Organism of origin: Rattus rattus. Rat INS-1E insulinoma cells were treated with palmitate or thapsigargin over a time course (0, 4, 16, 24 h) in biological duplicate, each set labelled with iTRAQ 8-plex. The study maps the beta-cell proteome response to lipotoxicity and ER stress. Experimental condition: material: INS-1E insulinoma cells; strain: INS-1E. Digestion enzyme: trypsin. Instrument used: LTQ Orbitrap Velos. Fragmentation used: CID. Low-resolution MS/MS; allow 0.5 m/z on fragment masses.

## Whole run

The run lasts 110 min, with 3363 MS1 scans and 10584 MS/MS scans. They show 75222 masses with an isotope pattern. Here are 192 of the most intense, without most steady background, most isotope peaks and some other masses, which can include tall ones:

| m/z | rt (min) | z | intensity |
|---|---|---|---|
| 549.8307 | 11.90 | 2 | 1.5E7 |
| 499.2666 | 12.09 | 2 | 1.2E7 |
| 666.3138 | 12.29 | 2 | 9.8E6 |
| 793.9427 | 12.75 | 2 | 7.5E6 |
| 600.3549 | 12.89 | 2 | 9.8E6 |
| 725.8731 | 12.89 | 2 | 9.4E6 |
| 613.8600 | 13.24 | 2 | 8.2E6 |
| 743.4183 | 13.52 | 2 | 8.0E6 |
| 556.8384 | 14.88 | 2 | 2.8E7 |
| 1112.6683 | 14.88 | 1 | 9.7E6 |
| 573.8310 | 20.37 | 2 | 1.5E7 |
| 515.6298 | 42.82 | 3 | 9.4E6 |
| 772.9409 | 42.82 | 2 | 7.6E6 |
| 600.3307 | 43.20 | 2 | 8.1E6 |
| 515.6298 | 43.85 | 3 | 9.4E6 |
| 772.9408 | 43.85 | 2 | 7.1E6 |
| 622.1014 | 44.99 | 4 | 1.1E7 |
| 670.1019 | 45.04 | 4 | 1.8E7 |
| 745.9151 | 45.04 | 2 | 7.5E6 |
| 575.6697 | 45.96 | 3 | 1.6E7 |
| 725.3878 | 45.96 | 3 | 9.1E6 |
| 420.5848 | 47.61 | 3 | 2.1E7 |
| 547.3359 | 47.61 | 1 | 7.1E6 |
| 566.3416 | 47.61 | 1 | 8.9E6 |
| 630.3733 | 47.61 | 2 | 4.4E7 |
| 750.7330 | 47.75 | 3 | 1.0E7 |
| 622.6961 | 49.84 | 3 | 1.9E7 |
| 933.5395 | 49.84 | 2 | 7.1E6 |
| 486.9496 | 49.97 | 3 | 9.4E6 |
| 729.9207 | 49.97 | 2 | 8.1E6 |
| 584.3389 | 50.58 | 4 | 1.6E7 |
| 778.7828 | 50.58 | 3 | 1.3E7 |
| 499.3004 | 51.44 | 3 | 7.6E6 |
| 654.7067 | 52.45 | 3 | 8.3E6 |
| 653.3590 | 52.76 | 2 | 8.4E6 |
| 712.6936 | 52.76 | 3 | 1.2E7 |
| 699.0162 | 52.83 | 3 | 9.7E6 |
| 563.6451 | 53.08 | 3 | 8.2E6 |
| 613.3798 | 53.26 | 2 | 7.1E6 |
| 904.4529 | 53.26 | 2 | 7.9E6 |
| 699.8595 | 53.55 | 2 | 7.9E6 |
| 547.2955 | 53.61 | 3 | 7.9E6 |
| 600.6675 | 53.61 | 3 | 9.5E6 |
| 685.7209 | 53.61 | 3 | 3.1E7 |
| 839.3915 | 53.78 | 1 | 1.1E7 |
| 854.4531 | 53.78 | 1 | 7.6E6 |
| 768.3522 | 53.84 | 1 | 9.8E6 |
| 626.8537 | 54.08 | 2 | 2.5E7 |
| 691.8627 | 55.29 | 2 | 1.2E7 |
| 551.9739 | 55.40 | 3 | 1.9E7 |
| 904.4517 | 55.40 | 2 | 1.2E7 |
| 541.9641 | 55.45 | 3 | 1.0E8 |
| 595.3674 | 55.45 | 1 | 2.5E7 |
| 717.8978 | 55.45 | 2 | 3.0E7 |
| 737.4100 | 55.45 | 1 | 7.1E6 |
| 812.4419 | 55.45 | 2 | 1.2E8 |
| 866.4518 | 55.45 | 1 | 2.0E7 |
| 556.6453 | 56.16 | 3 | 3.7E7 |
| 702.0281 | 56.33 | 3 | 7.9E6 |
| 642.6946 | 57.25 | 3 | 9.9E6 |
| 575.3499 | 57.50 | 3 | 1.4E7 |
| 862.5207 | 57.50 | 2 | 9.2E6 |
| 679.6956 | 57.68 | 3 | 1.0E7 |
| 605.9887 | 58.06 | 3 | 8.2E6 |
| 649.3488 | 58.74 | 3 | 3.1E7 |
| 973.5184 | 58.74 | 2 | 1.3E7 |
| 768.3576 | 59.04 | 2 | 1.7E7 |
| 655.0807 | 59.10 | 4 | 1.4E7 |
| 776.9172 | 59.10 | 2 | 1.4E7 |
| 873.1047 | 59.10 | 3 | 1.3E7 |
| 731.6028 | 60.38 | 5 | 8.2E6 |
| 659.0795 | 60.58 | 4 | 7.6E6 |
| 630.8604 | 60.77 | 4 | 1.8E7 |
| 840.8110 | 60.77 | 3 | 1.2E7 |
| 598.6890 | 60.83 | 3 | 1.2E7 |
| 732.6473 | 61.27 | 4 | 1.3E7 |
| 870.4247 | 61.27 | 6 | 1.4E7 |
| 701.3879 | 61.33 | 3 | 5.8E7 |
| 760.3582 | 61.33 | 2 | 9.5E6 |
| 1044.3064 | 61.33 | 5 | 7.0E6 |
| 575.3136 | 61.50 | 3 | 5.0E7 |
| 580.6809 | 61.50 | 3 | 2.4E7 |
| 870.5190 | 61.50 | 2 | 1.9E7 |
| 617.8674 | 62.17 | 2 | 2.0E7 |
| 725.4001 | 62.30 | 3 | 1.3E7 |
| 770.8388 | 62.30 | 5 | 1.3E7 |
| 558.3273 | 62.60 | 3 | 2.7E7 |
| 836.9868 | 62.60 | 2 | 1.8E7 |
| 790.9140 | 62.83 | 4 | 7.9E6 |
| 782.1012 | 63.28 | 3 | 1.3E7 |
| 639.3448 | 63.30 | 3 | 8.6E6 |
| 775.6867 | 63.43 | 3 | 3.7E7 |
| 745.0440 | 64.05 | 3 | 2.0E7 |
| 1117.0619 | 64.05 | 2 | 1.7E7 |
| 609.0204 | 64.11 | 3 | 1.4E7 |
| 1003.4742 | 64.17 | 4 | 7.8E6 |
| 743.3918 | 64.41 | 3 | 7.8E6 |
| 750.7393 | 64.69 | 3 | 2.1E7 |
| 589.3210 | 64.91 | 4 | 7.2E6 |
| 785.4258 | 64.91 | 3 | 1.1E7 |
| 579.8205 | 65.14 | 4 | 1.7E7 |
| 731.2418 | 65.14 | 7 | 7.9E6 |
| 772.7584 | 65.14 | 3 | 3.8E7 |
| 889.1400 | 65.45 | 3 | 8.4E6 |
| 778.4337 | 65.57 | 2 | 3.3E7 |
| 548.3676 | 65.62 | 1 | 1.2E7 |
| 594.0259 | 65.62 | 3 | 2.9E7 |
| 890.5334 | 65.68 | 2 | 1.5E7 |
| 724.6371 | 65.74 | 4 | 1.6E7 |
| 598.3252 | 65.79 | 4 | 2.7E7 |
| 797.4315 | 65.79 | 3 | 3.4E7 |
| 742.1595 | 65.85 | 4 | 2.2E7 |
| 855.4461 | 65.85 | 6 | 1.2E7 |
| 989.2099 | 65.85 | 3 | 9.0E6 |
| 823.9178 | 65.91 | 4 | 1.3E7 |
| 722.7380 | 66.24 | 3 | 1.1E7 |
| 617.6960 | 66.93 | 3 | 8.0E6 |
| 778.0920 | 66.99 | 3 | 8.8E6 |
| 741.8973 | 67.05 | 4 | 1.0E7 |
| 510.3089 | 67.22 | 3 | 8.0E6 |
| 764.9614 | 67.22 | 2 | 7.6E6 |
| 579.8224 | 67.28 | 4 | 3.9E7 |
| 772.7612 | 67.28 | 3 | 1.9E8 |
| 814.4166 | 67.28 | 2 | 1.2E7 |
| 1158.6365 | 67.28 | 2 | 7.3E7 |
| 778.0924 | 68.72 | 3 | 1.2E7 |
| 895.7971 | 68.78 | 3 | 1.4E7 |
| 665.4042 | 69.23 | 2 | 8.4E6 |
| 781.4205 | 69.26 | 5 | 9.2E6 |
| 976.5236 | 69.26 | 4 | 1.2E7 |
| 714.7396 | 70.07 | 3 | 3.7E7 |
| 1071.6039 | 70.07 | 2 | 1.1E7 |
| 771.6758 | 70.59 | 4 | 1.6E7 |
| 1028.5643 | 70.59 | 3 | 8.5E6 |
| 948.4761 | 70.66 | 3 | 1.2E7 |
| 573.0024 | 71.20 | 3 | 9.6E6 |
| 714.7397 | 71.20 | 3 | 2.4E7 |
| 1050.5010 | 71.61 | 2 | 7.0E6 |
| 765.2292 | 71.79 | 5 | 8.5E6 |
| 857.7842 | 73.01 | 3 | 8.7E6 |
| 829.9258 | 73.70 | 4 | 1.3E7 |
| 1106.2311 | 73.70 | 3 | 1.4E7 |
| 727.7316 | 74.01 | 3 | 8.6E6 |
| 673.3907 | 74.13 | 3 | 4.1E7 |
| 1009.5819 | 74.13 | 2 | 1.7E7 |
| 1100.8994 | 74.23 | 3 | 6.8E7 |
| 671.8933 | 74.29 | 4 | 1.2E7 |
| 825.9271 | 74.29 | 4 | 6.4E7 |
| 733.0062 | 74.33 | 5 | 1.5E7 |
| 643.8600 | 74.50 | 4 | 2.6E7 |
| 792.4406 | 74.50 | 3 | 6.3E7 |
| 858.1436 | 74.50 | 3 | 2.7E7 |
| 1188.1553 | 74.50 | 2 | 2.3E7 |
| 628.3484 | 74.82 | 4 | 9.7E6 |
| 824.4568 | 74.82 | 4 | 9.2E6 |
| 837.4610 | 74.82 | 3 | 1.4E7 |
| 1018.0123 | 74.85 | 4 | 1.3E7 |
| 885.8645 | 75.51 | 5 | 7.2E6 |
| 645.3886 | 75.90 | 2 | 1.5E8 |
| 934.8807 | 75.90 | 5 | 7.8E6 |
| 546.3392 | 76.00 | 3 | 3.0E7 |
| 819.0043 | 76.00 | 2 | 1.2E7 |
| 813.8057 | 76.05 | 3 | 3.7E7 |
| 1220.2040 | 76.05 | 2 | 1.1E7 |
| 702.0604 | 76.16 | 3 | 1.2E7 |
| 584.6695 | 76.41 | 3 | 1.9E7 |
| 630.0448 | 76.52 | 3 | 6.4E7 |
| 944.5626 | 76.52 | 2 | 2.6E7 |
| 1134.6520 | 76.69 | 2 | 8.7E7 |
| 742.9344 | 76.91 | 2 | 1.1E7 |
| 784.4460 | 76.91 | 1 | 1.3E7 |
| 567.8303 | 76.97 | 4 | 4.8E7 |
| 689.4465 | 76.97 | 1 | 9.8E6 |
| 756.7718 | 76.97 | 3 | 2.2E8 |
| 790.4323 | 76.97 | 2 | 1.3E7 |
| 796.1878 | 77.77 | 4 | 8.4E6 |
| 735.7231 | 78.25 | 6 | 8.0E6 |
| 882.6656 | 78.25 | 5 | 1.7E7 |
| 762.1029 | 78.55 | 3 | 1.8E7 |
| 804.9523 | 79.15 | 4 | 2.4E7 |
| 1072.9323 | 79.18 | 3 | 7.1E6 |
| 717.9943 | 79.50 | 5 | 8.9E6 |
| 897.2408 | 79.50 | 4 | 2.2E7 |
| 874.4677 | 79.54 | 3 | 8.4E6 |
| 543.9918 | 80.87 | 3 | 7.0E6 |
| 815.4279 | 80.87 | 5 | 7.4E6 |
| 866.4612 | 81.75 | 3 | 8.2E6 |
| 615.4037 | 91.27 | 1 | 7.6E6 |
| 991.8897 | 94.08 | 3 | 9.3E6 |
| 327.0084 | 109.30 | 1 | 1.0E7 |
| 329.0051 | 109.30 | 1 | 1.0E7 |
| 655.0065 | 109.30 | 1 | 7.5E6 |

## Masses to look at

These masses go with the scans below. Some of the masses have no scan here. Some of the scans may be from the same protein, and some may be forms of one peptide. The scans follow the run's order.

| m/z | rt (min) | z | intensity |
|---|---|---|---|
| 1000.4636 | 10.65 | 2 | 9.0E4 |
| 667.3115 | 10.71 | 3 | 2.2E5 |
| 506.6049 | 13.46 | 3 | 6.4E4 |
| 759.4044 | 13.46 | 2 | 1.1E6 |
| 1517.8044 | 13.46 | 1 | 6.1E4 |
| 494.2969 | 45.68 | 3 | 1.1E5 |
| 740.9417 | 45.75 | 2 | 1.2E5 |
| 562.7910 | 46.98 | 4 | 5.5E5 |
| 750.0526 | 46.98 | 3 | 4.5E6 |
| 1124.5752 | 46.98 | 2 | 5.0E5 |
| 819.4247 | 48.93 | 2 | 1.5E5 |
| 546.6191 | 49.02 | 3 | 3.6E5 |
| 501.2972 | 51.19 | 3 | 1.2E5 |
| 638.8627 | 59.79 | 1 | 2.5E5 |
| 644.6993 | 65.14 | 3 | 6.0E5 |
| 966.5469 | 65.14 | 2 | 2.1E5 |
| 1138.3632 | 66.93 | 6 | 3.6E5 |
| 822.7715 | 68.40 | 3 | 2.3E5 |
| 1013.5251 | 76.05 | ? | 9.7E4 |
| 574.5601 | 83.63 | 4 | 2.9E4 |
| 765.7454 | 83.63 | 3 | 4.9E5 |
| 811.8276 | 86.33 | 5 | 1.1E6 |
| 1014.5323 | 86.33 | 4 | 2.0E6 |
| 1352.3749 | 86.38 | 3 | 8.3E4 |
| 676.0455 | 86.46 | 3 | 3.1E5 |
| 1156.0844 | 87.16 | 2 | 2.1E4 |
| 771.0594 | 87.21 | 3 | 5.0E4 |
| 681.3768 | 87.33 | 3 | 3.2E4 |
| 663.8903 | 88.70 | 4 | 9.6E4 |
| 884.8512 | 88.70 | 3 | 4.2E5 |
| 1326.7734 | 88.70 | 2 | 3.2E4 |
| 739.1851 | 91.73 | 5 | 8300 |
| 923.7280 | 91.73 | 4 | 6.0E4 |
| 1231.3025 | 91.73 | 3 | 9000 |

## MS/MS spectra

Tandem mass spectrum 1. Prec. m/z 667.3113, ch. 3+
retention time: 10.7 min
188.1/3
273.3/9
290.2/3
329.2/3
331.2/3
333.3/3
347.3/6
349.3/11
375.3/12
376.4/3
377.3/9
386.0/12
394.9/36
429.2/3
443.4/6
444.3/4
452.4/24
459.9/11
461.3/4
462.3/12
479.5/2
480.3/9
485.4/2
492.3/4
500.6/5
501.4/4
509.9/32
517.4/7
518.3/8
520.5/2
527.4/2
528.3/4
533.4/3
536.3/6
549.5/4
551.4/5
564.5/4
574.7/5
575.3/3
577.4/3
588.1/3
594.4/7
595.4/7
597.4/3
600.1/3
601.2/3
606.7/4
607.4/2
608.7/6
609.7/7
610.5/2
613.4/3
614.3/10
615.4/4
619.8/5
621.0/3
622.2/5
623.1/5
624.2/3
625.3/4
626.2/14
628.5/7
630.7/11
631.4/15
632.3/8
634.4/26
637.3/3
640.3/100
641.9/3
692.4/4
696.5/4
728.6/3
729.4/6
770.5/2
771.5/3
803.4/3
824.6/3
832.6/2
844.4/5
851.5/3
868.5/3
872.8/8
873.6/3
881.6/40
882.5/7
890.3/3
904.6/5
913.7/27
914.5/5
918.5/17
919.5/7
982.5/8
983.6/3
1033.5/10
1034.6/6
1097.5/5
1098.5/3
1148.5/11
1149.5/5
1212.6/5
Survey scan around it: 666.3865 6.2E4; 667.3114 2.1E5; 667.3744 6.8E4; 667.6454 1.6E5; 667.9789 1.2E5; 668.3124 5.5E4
Possible identities: {"[+304.2054]-RC[+57.0215]VM[+15.9949]DDDNEVRDR": "firm, 99%"}
From: Coatomer subunit gamma-1 (Copg1, Q4AEF8, Rattus norvegicus)
Explained peaks:
* 290.2 = y2
* 394.9 = y6^2+
* 452.4 = y7^2+
* 509.9 = y8^2+
* 640.3 = y10^2+
* 461.3 = b1
* 982.5 = b5
* 1097.5 = b6
* 1212.6 = b7
* 913.7 = b12^2+
* 692.4 = a3
* 273.3 = y4^2+ or y2-NH3
* 386.0 = y6-H2O^2+ or y6-NH3^2+
* 983.6 = b5 isotope
* 1098.5 = b6 isotope

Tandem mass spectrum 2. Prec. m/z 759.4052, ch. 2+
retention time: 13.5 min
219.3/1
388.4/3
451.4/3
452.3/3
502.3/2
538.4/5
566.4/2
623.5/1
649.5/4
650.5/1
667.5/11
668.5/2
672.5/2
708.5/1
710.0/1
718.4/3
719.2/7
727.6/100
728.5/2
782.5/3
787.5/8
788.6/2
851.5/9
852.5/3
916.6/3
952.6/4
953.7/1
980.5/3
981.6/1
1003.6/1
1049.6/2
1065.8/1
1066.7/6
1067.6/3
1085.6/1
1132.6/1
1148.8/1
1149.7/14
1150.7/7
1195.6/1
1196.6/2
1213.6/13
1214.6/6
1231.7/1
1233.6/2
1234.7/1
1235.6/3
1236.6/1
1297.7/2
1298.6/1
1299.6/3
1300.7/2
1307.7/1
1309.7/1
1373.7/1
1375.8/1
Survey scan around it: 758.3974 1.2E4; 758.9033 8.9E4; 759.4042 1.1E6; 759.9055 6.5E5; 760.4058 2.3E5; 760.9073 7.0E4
Possible identities: {"[+304.2054]-M[+15.9949]NGLDESK[+304.2054]": "firm, 99%"}
From: Unconventional myosin-Ib (Myo1b, Q05096, Rattus norvegicus)
Explained peaks:
* 451.4 = y1
* 667.5 = y3
* 782.5 = y4
* 952.6 = y6
* 1066.7 = y7
* 452.3 = b1
* 851.5 = b5
* 980.5 = b6
* 1067.6 = b7
* 649.5 = y3-H2O
* 718.4 = b4-H2O
* 650.5 = y3-H2O isotope
* 668.5 = y3 isotope
* 852.5 = b5 isotope
* 953.7 = y6 isotope
* 981.6 = b6 isotope

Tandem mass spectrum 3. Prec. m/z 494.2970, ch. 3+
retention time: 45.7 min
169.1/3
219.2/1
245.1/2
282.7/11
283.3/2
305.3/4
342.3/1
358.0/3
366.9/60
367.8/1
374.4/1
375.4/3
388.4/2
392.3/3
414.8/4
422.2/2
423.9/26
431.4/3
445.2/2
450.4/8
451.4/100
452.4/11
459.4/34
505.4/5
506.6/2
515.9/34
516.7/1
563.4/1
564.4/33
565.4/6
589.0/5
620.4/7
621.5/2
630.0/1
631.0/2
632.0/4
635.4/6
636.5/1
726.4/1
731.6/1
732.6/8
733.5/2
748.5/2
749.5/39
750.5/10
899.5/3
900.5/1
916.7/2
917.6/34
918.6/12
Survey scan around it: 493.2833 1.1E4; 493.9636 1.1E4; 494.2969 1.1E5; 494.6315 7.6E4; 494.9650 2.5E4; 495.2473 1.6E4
Possible identities: {"[+304.2054]-SLDEPALK[+304.2054]": "firm, 99%"}
From: Mediator of RNA polymerase II transcription subunit 16 (Med16, A6K8V2, Rattus norvegicus)
Explained peaks:
* 451.4 = y1
* 564.4 = y2
* 282.7 = y2^2+
* 635.4 = y3
* 732.6 = y4
* 366.9 = y4^2+
* 431.4 = y5^2+
* 392.3 = b1
* 505.4 = b2
* 620.4 = b3
* 749.5 = b4
* 375.4 = b4^2+
* 423.9 = b5^2+
* 917.6 = b6
* 459.4 = b6^2+
* 515.9 = b7^2+
* 414.8 = b5-H2O^2+
* 899.5 = b6-H2O
* 450.4 = b6-H2O^2+
* 452.4 = y1 isotope
* 565.4 = y2 isotope
* 621.5 = b3 isotope
* 636.5 = y3 isotope
* 733.5 = y4 isotope
* 750.5 = b4 isotope
* 900.5 = b6-H2O isotope
* 918.6 = b6 isotope

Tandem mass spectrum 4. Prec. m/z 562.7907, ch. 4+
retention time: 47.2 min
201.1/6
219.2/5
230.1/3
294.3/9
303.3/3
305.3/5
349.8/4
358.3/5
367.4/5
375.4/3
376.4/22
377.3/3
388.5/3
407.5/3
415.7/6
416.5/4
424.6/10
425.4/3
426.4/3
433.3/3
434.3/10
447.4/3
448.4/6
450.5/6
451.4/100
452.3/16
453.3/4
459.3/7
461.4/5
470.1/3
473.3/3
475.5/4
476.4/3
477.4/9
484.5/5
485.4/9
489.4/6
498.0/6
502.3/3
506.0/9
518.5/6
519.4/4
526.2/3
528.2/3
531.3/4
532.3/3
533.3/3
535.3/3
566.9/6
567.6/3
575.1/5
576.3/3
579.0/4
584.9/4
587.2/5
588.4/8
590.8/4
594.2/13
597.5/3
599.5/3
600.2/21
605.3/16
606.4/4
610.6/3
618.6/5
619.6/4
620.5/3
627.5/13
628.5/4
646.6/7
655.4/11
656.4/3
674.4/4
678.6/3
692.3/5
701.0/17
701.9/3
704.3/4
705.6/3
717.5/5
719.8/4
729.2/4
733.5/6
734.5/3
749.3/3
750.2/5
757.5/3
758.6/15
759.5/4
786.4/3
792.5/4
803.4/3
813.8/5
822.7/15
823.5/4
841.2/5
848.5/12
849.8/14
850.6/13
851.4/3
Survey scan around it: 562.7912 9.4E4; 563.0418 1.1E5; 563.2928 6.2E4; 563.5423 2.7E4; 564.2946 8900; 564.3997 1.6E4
Possible identities: {"[+304.2054]-ATQQDFENAM[+15.9949]NQVK[+304.2054]": "firm, 99%"}
From: Enoyl-CoA delta isomerase 2 (Eci2, Q5XIC0, Rattus norvegicus)
Explained peaks:
* 451.4 = y1
* 678.6 = y3
* 792.5 = y4
* 506.0 = y6^2+
* 627.5 = y8^2+
* 701.0 = y9^2+
* 758.6 = y10^2+
* 822.7 = y11^2+
* 376.4 = b1
* 477.4 = b2
* 605.3 = b3
* 733.5 = b4
* 848.5 = b5
* 655.4 = b9^2+
* 849.8 = b12^2+
* 434.3 = y1-NH3
* 377.3 = b1 isotope
* 452.3 = y1 isotope
* 606.4 = b3 isotope
* 734.5 = b4 isotope

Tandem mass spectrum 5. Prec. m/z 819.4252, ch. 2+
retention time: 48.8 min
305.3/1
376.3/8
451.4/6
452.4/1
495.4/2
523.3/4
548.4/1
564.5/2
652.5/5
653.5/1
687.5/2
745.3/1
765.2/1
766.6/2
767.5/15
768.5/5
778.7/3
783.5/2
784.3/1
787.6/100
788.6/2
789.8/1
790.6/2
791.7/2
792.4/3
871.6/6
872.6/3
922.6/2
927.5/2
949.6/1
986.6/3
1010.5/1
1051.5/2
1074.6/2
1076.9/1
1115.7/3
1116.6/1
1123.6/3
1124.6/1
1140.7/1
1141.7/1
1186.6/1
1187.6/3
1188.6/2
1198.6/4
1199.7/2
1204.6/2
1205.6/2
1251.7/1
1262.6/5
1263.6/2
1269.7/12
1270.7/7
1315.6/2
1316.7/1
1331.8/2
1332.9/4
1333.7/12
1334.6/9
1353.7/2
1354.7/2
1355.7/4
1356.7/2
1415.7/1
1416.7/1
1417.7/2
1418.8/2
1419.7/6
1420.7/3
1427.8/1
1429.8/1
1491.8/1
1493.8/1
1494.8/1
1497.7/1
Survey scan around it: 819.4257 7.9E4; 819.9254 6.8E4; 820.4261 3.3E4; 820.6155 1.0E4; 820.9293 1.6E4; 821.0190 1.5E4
Possible identities: {"[+304.2054]-AFEDC[+57.0215]M[+15.9949]LK[+304.2054]": "firm, 99%"}
From: Ectonucleoside triphosphate diphosphohydrolase 3 (Entpd3, A0A0G2K5S7, Rattus norvegicus)
Explained peaks:
* 451.4 = y1
* 871.6 = y4
* 986.6 = y5
* 1115.7 = y6
* 1262.6 = y7
* 376.3 = b1
* 523.3 = b2
* 652.5 = b3
* 767.5 = b4
* 927.5 = b5
* 1187.6 = b7
* 452.4 = y1 isotope
* 653.5 = b3 isotope
* 768.5 = b4 isotope
* 872.6 = y4 isotope
* 1116.6 = y6 isotope
* 1188.6 = b7 isotope
* 1263.6 = y7 isotope

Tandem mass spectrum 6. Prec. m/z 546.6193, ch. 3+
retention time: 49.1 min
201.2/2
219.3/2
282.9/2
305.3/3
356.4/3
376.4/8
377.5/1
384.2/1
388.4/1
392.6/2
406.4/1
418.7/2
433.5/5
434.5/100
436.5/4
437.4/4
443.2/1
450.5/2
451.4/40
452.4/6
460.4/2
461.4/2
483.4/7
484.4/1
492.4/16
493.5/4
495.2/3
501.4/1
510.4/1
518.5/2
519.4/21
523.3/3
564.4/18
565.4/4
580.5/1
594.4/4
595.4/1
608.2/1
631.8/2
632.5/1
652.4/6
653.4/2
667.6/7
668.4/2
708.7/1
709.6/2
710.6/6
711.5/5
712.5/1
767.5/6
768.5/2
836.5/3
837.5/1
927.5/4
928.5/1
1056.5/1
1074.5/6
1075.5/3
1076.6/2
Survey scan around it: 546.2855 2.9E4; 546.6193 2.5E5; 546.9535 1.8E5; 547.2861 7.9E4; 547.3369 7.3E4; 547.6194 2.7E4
Same neutral mass as scan 5, at another charge and at about the same time. Shared peaks include that scan's b1, b2, b3, b4, b5 and y1.
Possible identities: {"[+304.2054]-AFEDC[+57.0215]M[+15.9949]LK[+304.2054]": "firm, 99%"}
From: Ectonucleoside triphosphate diphosphohydrolase 3 (Entpd3, A0A0G2K5S7, Rattus norvegicus)
Explained peaks:
* 451.4 = y1
* 564.4 = y2
* 356.4 = y3^2+
* 436.5 = y4^2+
* 376.4 = b1
* 523.3 = b2
* 652.4 = b3
* 767.5 = b4
* 927.5 = b5
* 1074.5 = b6
* 594.4 = b7^2+
* 377.5 = b1 isotope
* 452.4 = y1 isotope
* 565.4 = y2 isotope
* 653.4 = b3 isotope
* 768.5 = b4 isotope
* 928.5 = b5 isotope
* 1075.5 = b6 isotope

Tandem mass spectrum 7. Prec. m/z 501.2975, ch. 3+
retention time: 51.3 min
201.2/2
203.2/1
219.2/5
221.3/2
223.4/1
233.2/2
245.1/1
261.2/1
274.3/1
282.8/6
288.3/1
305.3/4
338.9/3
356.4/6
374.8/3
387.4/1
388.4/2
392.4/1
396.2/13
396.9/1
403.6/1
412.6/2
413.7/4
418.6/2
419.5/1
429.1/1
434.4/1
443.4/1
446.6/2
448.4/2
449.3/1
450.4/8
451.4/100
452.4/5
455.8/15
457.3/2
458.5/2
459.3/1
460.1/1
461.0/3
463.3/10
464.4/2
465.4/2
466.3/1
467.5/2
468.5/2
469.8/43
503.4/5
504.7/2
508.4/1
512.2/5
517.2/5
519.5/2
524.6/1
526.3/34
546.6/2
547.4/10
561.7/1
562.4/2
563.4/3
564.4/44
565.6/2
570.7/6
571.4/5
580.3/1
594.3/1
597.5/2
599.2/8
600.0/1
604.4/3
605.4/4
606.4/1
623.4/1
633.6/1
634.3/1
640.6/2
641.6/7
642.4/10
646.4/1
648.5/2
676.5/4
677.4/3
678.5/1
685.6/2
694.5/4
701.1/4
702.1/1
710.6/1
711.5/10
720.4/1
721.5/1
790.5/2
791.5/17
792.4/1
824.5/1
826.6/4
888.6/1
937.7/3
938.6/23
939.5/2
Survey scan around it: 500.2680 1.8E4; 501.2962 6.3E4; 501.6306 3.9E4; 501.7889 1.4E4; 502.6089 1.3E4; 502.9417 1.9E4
Possible identities: {"[+304.2054]-EEIDFLK[+304.2054]": "fair, 75%", "something unlisted": "speculative, 25%"}
From: Assembly factor for spindle microtubules (Aspm, D3ZZQ1, Rattus norvegicus), if the peptide is right
Explained peaks:
* 451.4 = y1
* 564.4 = y2
* 711.5 = y3
* 826.6 = y4
* 413.7 = y4^2+
* 563.4 = b2
* 676.5 = b3
* 791.5 = b4
* 396.2 = b4^2+
* 938.6 = b5
* 469.8 = b5^2+
* 526.3 = b6^2+
* 547.4 = y2-NH3
* 694.5 = y3-NH3
* 452.4 = y1 isotope
* 565.6 = y2 isotope
* 792.4 = b4 isotope
* 939.5 = b5 isotope

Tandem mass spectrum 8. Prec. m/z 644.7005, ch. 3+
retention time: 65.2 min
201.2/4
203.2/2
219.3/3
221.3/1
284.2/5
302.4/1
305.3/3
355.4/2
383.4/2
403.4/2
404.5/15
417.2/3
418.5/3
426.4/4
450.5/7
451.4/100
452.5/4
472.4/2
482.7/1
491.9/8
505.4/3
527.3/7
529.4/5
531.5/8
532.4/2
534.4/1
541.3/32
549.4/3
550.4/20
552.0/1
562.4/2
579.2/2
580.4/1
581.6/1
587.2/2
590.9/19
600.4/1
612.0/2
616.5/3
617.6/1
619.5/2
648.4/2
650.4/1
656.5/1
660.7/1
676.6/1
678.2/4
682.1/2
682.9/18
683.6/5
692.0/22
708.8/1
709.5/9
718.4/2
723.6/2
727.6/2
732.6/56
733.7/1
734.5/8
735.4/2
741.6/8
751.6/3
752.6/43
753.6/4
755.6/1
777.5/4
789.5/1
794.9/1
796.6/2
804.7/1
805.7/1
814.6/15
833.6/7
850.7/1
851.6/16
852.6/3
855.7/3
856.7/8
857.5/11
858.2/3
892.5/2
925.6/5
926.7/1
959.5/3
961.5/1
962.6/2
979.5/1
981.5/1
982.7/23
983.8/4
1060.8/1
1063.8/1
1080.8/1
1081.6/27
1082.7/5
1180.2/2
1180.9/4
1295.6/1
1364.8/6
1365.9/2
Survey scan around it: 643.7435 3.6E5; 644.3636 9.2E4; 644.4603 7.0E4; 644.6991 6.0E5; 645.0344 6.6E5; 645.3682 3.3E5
Possible identities: {"[+304.2054]-VTGFSEGVVDSVK[+304.2054]": "firm, 99%"}
From: Transmembrane and coiled-coil domain family 1 (Tmcc1, D3ZH14, Rattus norvegicus)
Explained peaks:
* 451.4 = y1
* 550.4 = y2
* 752.6 = y4
* 851.6 = y5
* 426.4 = y5^2+
* 404.5 = b1
* 505.4 = b2
* 562.4 = b3
* 709.5 = b4
* 796.6 = b5
* 925.6 = b6
* 982.7 = b7
* 491.9 = b7^2+
* 1081.6 = b8
* 541.3 = b8^2+
* 590.9 = b9^2+
* 648.4 = b10^2+
* 692.0 = b11^2+
* 741.6 = b12^2+
* 734.5 = y4-H2O
* 833.6 = y5-H2O
* 1364.8 = b11-H2O
* 682.9 = b11-H2O^2+
* 732.6 = b12-H2O^2+
* 452.5 = y1 isotope
* 735.4 = y4-H2O isotope
* 753.6 = y4 isotope
* 852.6 = y5 isotope
* 926.7 = b6 isotope
* 983.8 = b7 isotope
* 1082.7 = b8 isotope
* 1365.9 = b11-H2O isotope

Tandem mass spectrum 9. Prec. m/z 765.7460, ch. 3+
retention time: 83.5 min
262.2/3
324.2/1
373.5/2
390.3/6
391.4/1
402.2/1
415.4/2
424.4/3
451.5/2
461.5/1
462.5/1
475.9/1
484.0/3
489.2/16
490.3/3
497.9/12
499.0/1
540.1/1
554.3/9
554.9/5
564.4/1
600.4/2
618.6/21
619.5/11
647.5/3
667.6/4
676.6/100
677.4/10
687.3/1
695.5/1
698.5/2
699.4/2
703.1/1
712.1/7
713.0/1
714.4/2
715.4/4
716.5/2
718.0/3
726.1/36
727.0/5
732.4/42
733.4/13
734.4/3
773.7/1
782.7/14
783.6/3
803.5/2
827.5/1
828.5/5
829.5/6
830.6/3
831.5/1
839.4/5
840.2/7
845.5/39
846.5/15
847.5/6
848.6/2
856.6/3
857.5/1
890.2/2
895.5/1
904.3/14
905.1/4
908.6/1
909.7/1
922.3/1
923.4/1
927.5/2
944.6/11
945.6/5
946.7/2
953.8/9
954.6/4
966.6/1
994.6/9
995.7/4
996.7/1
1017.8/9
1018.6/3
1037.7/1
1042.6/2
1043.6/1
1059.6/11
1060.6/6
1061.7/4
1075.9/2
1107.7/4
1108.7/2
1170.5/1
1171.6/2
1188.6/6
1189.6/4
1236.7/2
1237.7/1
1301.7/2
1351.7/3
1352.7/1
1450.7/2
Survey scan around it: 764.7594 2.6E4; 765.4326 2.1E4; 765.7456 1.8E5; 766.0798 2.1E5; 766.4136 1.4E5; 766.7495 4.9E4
Possible identities: {"[+304.2054]-RGEVTFLEDVLNEVQSR": "firm, 99%"}
From: Probable arginine--tRNA ligase, mitochondrial (Rars2, B0BNA3, Rattus norvegicus)
Explained peaks:
* 262.2 = y2
* 390.3 = y3
* 489.2 = y4
* 732.4 = y6
* 845.5 = y7
* 1059.6 = y9
* 1188.6 = y10
* 1301.7 = y11
* 647.5 = b3
* 847.5 = b5
* 424.4 = b5^2+
* 994.6 = b6
* 497.9 = b6^2+
* 1107.7 = b7
* 554.3 = b7^2+
* 1351.7 = b9
* 676.6 = b9^2+
* 726.1 = b10^2+
* 782.7 = b11^2+
* 839.4 = b12^2+
* 904.3 = b13^2+
* 953.8 = b14^2+
* 1017.8 = b15^2+
* 600.4 = y5-H2O
* 715.4 = y6-NH3
* 828.5 = y7-NH3
* 829.5 = b5-H2O
* 667.6 = b9-H2O^2+
* 618.6 = b8^2+ or y5
* 944.6 = y8 or b14-H2O^2+
* 391.4 = y3 isotope
* 716.5 = y6-NH3 isotope
* 733.4 = y6 isotope
* 830.6 = b5-H2O isotope
* 846.5 = y7 isotope
* 848.6 = b5 isotope
* 995.7 = b6 isotope
* 1060.6 = y9 isotope
* 1108.7 = b7 isotope
* 1189.6 = y10 isotope
* 1352.7 = b9 isotope

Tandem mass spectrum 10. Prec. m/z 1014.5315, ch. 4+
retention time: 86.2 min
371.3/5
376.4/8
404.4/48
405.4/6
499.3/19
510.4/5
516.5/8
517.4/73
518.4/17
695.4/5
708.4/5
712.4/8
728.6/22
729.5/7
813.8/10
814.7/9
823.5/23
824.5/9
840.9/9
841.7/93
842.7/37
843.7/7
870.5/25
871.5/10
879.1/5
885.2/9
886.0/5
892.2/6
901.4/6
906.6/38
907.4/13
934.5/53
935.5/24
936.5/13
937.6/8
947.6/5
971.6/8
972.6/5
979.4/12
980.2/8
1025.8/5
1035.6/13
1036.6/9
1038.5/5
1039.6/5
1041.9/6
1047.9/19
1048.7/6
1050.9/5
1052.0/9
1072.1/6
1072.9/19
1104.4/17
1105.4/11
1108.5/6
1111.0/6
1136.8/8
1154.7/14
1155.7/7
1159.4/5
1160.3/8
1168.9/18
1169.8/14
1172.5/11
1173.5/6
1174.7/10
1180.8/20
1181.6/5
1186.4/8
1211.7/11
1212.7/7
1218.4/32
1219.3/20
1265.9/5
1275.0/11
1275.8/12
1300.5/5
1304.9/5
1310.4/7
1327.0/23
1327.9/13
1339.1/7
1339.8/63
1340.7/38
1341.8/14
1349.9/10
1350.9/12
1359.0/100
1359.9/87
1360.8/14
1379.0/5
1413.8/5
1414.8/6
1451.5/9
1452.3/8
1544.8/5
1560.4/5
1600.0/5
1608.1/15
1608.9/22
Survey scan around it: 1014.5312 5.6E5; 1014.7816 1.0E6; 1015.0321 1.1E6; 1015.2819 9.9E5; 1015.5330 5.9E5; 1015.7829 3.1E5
Possible identities: {"[+304.2054]-VIPNLPSEGQPALVEIHSLETLLQHTPEQEEM[+15.9949]R": "firm, 99%"}
From: Protein transport protein sec16 (Sec16a, A0A8I5ZTA3, Rattus norvegicus)
Explained peaks:
* 708.4 = y5
* 934.5 = y7
* 1035.6 = y8
* 1172.5 = y9
* 1300.5 = y10
* 879.1 = y14^2+
* 979.4 = y16^2+
* 1047.9 = y17^2+
* 1104.4 = y18^2+
* 1168.9 = y19^2+
* 1218.4 = y20^2+
* 1275.0 = y21^2+
* 1310.4 = y22^2+
* 1359.0 = y23^2+
* 906.6 = y23^3+
* 1451.5 = y25^2+
* 1608.1 = y28^2+
* 404.4 = b1
* 517.4 = b2
* 728.6 = b4
* 841.7 = b5
* 1025.8 = b7
* 1211.7 = b9
* 1339.8 = b10
* 1038.5 = y17-H2O^2+
* 1349.9 = y23-H2O^2+
* 823.5 = b5-H2O
* 1136.8 = b8-H2O
* 376.4 = a1
* 1154.7 = b8 or y9-H2O
* 405.4 = b1 isotope
* 518.4 = b2 isotope
* 729.5 = b4 isotope
* 824.5 = b5-H2O isotope
* 842.7 = b5 isotope
* 935.5 = y7 isotope
* 1036.6 = y8 isotope
* 1173.5 = y9 isotope
* 1212.7 = b9 isotope
* 1340.7 = b10 isotope

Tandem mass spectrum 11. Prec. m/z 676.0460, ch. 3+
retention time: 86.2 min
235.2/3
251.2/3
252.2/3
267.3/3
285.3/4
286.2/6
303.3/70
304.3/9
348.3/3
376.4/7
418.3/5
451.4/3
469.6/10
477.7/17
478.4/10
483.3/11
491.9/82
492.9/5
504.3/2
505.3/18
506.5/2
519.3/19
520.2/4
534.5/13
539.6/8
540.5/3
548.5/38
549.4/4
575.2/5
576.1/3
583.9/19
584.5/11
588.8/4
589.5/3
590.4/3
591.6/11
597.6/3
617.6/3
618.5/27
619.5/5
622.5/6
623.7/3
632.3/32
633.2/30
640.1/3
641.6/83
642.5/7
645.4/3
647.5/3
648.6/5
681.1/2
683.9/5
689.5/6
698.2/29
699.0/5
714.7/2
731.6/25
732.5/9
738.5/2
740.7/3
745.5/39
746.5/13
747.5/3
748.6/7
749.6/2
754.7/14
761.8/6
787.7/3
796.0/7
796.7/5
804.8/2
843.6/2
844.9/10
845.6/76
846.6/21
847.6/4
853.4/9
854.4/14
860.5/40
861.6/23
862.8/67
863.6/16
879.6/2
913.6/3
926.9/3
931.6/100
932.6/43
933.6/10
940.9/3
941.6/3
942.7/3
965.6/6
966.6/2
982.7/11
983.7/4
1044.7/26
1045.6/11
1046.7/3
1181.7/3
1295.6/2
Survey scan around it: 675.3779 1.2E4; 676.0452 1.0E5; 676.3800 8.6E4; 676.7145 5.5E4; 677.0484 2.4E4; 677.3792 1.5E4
Possible identities: {"[+304.2054]-AEIINHLADLLTDQR": "firm, 99%"}
From: Delta-1-pyrroline-5-carboxylate synthase (Aldh18a1, A0A8I6AAN3, Rattus norvegicus)
Explained peaks:
* 303.3 = y2
* 418.3 = y3
* 519.3 = y4
* 632.3 = y5
* 745.5 = y6
* 860.5 = y7
* 931.6 = y8
* 1044.7 = y9
* 1181.7 = y10
* 591.6 = y10^2+
* 648.6 = y11^2+
* 376.4 = b1
* 505.3 = b2
* 618.5 = b3
* 731.6 = b4
* 845.6 = b5
* 982.7 = b6
* 491.9 = b6^2+
* 548.5 = b7^2+
* 583.9 = b8^2+
* 641.6 = b9^2+
* 698.2 = b10^2+
* 754.7 = b11^2+
* 862.8 = b13^2+
* 285.3 = y2-H2O
* 286.2 = y2-NH3
* 913.6 = y8-H2O
* 965.6 = b6-NH3
* 348.3 = a1
* 506.5 = b2 isotope
* 520.2 = y4 isotope
* 619.5 = b3 isotope
* 732.5 = b4 isotope
* 746.5 = y6 isotope
* 846.6 = b5 isotope
* 861.6 = y7 isotope
* 932.6 = y8 isotope
* 966.6 = b6-NH3 isotope
* 983.7 = b6 isotope
* 1045.6 = y9 isotope

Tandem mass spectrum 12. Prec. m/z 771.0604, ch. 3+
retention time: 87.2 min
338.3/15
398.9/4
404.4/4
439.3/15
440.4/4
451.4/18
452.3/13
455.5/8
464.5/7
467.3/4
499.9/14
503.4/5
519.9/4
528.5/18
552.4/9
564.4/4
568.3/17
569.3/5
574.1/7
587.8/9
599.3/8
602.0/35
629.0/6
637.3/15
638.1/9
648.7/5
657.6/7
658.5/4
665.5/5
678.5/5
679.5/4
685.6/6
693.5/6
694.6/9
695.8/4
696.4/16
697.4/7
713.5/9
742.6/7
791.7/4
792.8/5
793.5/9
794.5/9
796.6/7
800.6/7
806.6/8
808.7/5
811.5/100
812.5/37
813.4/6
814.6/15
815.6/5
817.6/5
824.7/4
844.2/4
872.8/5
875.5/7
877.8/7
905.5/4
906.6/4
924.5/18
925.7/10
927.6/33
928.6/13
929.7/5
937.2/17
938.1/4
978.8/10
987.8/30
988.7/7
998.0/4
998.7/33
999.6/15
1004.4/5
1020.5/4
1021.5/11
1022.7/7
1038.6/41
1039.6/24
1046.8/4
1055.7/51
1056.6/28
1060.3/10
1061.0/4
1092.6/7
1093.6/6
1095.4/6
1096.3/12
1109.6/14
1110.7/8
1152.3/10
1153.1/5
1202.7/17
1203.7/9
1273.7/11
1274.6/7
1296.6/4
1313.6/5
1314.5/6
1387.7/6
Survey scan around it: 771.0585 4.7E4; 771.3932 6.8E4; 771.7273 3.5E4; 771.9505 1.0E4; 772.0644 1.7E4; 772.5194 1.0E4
Possible identities: {"[+304.2054]-FFNTLAGFANIDQETYR": "firm, 99%"}
From: Protein-tyrosine kinase 2-beta (Ptk2b, P70600, Rattus norvegicus)
Explained peaks:
* 338.3 = y2
* 439.3 = y3
* 568.3 = y4
* 696.4 = y5
* 811.5 = y6
* 924.5 = y7
* 1038.6 = y8
* 519.9 = y8^2+
* 1109.6 = y9
* 657.6 = y11^2+
* 713.5 = b3
* 814.6 = b4
* 927.6 = b5
* 998.7 = b6
* 499.9 = b6^2+
* 1055.7 = b7
* 1202.7 = b8
* 602.0 = b8^2+
* 1273.7 = b9
* 694.6 = b10^2+
* 937.2 = b14^2+
* 987.8 = b15^2+
* 678.5 = y5-H2O
* 793.5 = y6-H2O
* 906.6 = y7-H2O
* 1020.5 = y8-H2O
* 1021.5 = y8-NH3
* 796.6 = b4-H2O
* 1060.3 = b16-H2O^2+
* 440.4 = y3 isotope
* 569.3 = y4 isotope
* 697.4 = y5 isotope
* 812.5 = y6 isotope
* 815.6 = b4 isotope
* 925.7 = y7 isotope
* 928.6 = b5 isotope
* 999.6 = b6 isotope
* 1022.7 = y8-NH3 isotope
* 1039.6 = y8 isotope
* 1056.6 = b7 isotope
* 1110.7 = y9 isotope
* 1203.7 = b8 isotope
* 1274.6 = b9 isotope

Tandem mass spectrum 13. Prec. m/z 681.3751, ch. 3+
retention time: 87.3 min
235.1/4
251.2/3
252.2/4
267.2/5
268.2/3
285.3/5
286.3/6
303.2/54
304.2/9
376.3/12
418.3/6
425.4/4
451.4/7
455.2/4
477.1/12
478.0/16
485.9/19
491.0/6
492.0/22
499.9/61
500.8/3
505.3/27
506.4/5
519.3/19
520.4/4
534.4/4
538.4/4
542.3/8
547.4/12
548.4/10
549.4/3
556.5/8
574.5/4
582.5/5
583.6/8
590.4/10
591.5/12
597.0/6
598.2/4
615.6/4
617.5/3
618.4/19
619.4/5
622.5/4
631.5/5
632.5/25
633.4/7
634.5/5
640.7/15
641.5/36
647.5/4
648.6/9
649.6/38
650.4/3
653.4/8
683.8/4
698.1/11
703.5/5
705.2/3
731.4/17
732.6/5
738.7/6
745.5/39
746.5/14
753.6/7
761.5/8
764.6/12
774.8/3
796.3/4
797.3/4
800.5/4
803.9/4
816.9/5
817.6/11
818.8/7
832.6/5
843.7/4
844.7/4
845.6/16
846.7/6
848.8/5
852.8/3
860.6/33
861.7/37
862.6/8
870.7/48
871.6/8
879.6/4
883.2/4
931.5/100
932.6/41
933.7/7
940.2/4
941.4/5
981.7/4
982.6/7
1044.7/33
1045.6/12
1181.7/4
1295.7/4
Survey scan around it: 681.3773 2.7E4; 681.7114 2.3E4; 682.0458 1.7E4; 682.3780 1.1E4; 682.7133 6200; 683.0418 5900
Possible identities: none found

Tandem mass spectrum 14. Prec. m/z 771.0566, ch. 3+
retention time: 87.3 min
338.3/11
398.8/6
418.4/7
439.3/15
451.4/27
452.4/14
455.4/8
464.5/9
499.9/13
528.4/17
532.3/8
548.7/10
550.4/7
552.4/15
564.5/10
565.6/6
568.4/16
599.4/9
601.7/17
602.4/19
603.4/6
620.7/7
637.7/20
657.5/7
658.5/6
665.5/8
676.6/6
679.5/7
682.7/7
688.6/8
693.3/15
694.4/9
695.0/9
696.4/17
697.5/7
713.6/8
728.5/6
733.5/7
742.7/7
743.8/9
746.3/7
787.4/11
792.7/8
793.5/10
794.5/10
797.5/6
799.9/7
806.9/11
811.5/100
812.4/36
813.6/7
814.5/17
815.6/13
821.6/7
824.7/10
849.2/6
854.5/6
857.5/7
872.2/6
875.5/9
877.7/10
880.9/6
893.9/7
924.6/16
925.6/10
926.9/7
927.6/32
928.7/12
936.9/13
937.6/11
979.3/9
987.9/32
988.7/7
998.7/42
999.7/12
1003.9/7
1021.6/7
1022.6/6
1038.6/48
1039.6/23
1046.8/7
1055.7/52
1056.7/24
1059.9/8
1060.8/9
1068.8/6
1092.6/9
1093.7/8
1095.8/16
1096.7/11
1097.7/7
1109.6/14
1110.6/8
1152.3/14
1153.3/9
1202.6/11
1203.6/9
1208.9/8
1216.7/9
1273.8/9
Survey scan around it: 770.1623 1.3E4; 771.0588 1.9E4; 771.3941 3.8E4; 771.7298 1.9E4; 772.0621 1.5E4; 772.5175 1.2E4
Same precursor as scan 12 and at about the same time. Shared peaks include scan 12's y3, y4, y5, y6, y7, y8, y9 and y11^2+.
Possible identities: {"[+304.2054]-FFNTLAGFANIDQETYR": "firm, 99%"}
From: Protein-tyrosine kinase 2-beta (Ptk2b, P70600, Rattus norvegicus)
Explained peaks:
* 338.3 = y2
* 439.3 = y3
* 568.4 = y4
* 696.4 = y5
* 811.5 = y6
* 924.6 = y7
* 1038.6 = y8
* 1109.6 = y9
* 657.5 = y11^2+
* 693.3 = y12^2+
* 599.4 = b2
* 713.6 = b3
* 814.5 = b4
* 927.6 = b5
* 998.7 = b6
* 1055.7 = b7
* 1273.8 = b9
* 637.7 = b9^2+
* 987.9 = b15^2+
* 550.4 = y4-H2O
* 793.5 = y6-H2O
* 1021.6 = y8-NH3
* 1092.6 = y9-NH3
* 797.5 = b4-NH3
* 697.5 = y5 isotope
* 812.4 = y6 isotope
* 925.6 = y7 isotope
* 928.7 = b5 isotope
* 999.7 = b6 isotope
* 1039.6 = y8 isotope
* 1056.7 = b7 isotope
* 1093.7 = y9-NH3 isotope
* 1110.6 = y9 isotope

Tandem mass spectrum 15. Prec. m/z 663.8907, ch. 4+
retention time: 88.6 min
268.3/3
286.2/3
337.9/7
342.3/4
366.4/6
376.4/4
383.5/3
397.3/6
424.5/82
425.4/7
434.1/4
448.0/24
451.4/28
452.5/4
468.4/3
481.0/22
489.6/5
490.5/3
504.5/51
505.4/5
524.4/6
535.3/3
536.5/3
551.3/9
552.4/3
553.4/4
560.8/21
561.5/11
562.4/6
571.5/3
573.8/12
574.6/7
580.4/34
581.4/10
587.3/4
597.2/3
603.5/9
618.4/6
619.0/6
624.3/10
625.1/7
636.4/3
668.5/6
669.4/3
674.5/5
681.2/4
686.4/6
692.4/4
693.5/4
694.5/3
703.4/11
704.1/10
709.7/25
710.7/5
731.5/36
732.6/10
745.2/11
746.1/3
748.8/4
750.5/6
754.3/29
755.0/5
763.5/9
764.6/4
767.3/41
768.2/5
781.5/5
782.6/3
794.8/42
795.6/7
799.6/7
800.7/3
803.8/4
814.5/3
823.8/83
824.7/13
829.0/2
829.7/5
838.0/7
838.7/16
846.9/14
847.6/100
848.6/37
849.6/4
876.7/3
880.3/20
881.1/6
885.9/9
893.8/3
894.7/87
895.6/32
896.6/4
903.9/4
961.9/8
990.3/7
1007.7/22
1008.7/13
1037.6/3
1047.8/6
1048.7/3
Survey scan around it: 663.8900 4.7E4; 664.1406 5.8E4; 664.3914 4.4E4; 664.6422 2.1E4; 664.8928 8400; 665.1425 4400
Possible identities: {"[+304.2054]-ALNAGYILN[+0.9840]GLTVSIPGLEK[+304.2054]": "good, 95%"}
From: Coatomer subunit gamma-1 (Copg1, Q4AEF8, Rattus norvegicus)
Explained peaks:
* 451.4 = y1
* 580.4 = y2
* 693.5 = y3
* 750.5 = y4
* 847.6 = y5
* 424.5 = y5^2+
* 481.0 = y6^2+
* 1047.8 = y7
* 709.7 = y11^2+
* 767.3 = y12^2+
* 823.8 = y13^2+
* 880.3 = y14^2+
* 376.4 = b1
* 603.5 = b3
* 674.5 = b4
* 731.5 = b5
* 448.0 = b6^2+
* 1007.7 = b7
* 504.5 = b7^2+
* 703.4 = b11^2+
* 754.3 = b12^2+
* 846.9 = b14^2+
* 745.2 = b12-H2O^2+
* 794.8 = b13-H2O^2+
* 894.7 = b6 or b15-H2O^2+
* 452.5 = y1 isotope
* 581.4 = y2 isotope
* 848.6 = y5 isotope
* 1008.7 = b7 isotope
* 1048.7 = y7 isotope

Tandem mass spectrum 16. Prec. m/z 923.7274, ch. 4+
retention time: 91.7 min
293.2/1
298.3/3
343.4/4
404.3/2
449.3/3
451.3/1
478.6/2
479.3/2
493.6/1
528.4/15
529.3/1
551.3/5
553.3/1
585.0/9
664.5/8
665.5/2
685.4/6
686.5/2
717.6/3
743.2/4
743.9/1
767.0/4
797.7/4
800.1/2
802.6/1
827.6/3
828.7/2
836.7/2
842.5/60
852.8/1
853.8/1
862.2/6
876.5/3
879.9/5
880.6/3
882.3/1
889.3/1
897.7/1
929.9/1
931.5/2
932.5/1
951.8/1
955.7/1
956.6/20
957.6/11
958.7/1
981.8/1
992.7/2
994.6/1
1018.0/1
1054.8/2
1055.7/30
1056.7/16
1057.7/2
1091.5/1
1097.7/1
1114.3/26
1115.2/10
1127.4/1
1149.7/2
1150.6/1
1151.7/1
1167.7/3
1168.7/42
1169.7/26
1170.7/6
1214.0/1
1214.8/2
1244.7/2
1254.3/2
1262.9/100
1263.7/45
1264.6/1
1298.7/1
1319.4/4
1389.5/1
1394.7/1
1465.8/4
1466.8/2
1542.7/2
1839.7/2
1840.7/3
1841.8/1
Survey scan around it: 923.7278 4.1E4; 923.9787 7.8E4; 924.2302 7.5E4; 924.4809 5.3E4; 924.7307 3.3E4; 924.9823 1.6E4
Possible identities: {"[+304.2054]-VFLYEVIPEAPFFLEC[+57.0215]NSFTSPDPHK[+304.2054]": "firm, 99%"}
From: Coronin-7 (Coro7, O35828, Rattus norvegicus)
Explained peaks:
* 685.4 = y3
* 343.4 = y3^2+
* 449.3 = y5^2+
* 717.6 = y10^2+
* 862.2 = y12^2+
* 1114.3 = y16^2+
* 743.2 = y16^3+
* 1149.7 = y17^2+
* 767.0 = y17^3+
* 1262.9 = y19^2+
* 842.5 = y19^3+
* 1319.4 = y20^2+
* 879.9 = y20^3+
* 404.3 = b1
* 551.3 = b2
* 664.5 = b3
* 827.6 = b4
* 956.6 = b5
* 1055.7 = b6
* 528.4 = b6^2+
* 1168.7 = b7
* 585.0 = b7^2+
* 1465.8 = b10
* 880.6 = y5-NH3
* 665.5 = b3 isotope
* 686.5 = y3 isotope
* 957.6 = b5 isotope
* 1056.7 = b6 isotope
* 1169.7 = b7 isotope
* 1466.8 = b10 isotope

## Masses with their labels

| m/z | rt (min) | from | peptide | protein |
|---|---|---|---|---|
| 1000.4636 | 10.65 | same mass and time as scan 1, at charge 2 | [+304.2054]-RC[+57.0215]VM[+15.9949]DDDNEVRDR | Copg1 |
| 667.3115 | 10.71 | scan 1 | [+304.2054]-RC[+57.0215]VM[+15.9949]DDDNEVRDR | Copg1 |
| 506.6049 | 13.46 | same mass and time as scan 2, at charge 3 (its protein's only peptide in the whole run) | [+304.2054]-M[+15.9949]NGLDESK[+304.2054] | Myo1b (rests on one peptide) |
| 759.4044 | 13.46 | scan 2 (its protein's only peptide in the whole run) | [+304.2054]-M[+15.9949]NGLDESK[+304.2054] | Myo1b (rests on one peptide) |
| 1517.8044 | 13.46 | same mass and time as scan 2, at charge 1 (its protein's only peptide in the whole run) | [+304.2054]-M[+15.9949]NGLDESK[+304.2054] | Myo1b (rests on one peptide) |
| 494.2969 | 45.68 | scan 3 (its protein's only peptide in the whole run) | [+304.2054]-SLDEPALK[+304.2054] | Med16 (rests on one peptide) |
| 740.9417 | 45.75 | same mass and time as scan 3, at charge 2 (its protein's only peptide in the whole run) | [+304.2054]-SLDEPALK[+304.2054] | Med16 (rests on one peptide) |
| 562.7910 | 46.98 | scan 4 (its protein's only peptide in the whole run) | [+304.2054]-ATQQDFENAM[+15.9949]NQVK[+304.2054] | Eci2 (rests on one peptide) |
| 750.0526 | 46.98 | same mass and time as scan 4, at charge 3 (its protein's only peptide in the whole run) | [+304.2054]-ATQQDFENAM[+15.9949]NQVK[+304.2054] | Eci2 (rests on one peptide) |
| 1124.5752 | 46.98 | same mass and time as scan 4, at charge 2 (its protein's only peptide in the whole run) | [+304.2054]-ATQQDFENAM[+15.9949]NQVK[+304.2054] | Eci2 (rests on one peptide) |
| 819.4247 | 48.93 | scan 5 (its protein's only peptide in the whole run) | [+304.2054]-AFEDC[+57.0215]M[+15.9949]LK[+304.2054] | Entpd3 (rests on one peptide) |
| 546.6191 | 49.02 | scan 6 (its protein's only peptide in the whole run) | [+304.2054]-AFEDC[+57.0215]M[+15.9949]LK[+304.2054] | Entpd3 (rests on one peptide) |
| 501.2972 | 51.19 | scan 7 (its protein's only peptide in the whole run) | [+304.2054]-EEIDFLK[+304.2054] (uncertain) | Aspm, if the peptide is right (rests on one peptide) |
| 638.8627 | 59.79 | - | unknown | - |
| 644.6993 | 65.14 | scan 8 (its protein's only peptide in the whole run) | [+304.2054]-VTGFSEGVVDSVK[+304.2054] | Tmcc1 (rests on one peptide) |
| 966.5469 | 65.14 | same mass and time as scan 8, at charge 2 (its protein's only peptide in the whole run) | [+304.2054]-VTGFSEGVVDSVK[+304.2054] | Tmcc1 (rests on one peptide) |
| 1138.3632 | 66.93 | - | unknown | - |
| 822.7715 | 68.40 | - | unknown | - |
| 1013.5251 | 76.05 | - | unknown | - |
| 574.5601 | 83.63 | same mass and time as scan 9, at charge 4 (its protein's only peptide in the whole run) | [+304.2054]-RGEVTFLEDVLNEVQSR | Rars2 (rests on one peptide) |
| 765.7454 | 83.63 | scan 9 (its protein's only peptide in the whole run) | [+304.2054]-RGEVTFLEDVLNEVQSR | Rars2 (rests on one peptide) |
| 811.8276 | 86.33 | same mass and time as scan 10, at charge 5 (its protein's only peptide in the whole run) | [+304.2054]-VIPNLPSEGQPALVEIHSLETLLQHTPEQEEM[+15.9949]R | Sec16a (rests on one peptide) |
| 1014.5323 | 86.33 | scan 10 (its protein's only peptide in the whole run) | [+304.2054]-VIPNLPSEGQPALVEIHSLETLLQHTPEQEEM[+15.9949]R | Sec16a (rests on one peptide) |
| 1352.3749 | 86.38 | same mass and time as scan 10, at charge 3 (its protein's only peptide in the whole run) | [+304.2054]-VIPNLPSEGQPALVEIHSLETLLQHTPEQEEM[+15.9949]R | Sec16a (rests on one peptide) |
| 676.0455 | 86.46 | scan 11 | [+304.2054]-AEIINHLADLLTDQR | Aldh18a1 |
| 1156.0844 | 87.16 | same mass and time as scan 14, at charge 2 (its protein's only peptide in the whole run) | [+304.2054]-FFNTLAGFANIDQETYR | Ptk2b (rests on one peptide) |
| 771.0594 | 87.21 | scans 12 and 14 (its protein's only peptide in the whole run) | [+304.2054]-FFNTLAGFANIDQETYR | Ptk2b (rests on one peptide) |
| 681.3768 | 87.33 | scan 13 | unknown | - |
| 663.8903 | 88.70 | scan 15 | [+304.2054]-ALNAGYILN[+0.9840]GLTVSIPGLEK[+304.2054] | Copg1 |
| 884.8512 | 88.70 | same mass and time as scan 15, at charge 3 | [+304.2054]-ALNAGYILN[+0.9840]GLTVSIPGLEK[+304.2054] | Copg1 |
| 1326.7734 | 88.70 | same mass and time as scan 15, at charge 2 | [+304.2054]-ALNAGYILN[+0.9840]GLTVSIPGLEK[+304.2054] | Copg1 |
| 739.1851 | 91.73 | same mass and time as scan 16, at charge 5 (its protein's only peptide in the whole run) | [+304.2054]-VFLYEVIPEAPFFLEC[+57.0215]NSFTSPDPHK[+304.2054] | Coro7 (rests on one peptide) |
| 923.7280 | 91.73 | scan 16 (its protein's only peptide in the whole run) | [+304.2054]-VFLYEVIPEAPFFLEC[+57.0215]NSFTSPDPHK[+304.2054] | Coro7 (rests on one peptide) |
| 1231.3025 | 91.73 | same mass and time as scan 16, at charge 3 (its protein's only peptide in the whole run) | [+304.2054]-VFLYEVIPEAPFFLEC[+57.0215]NSFTSPDPHK[+304.2054] | Coro7 (rests on one peptide) |

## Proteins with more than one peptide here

- Scans 1 and 15: 2 peptides of Coatomer subunit gamma-1 (Copg1, Q4AEF8, Rattus norvegicus). These scans cover residues 515-527 and 541-560 of its 874 residues.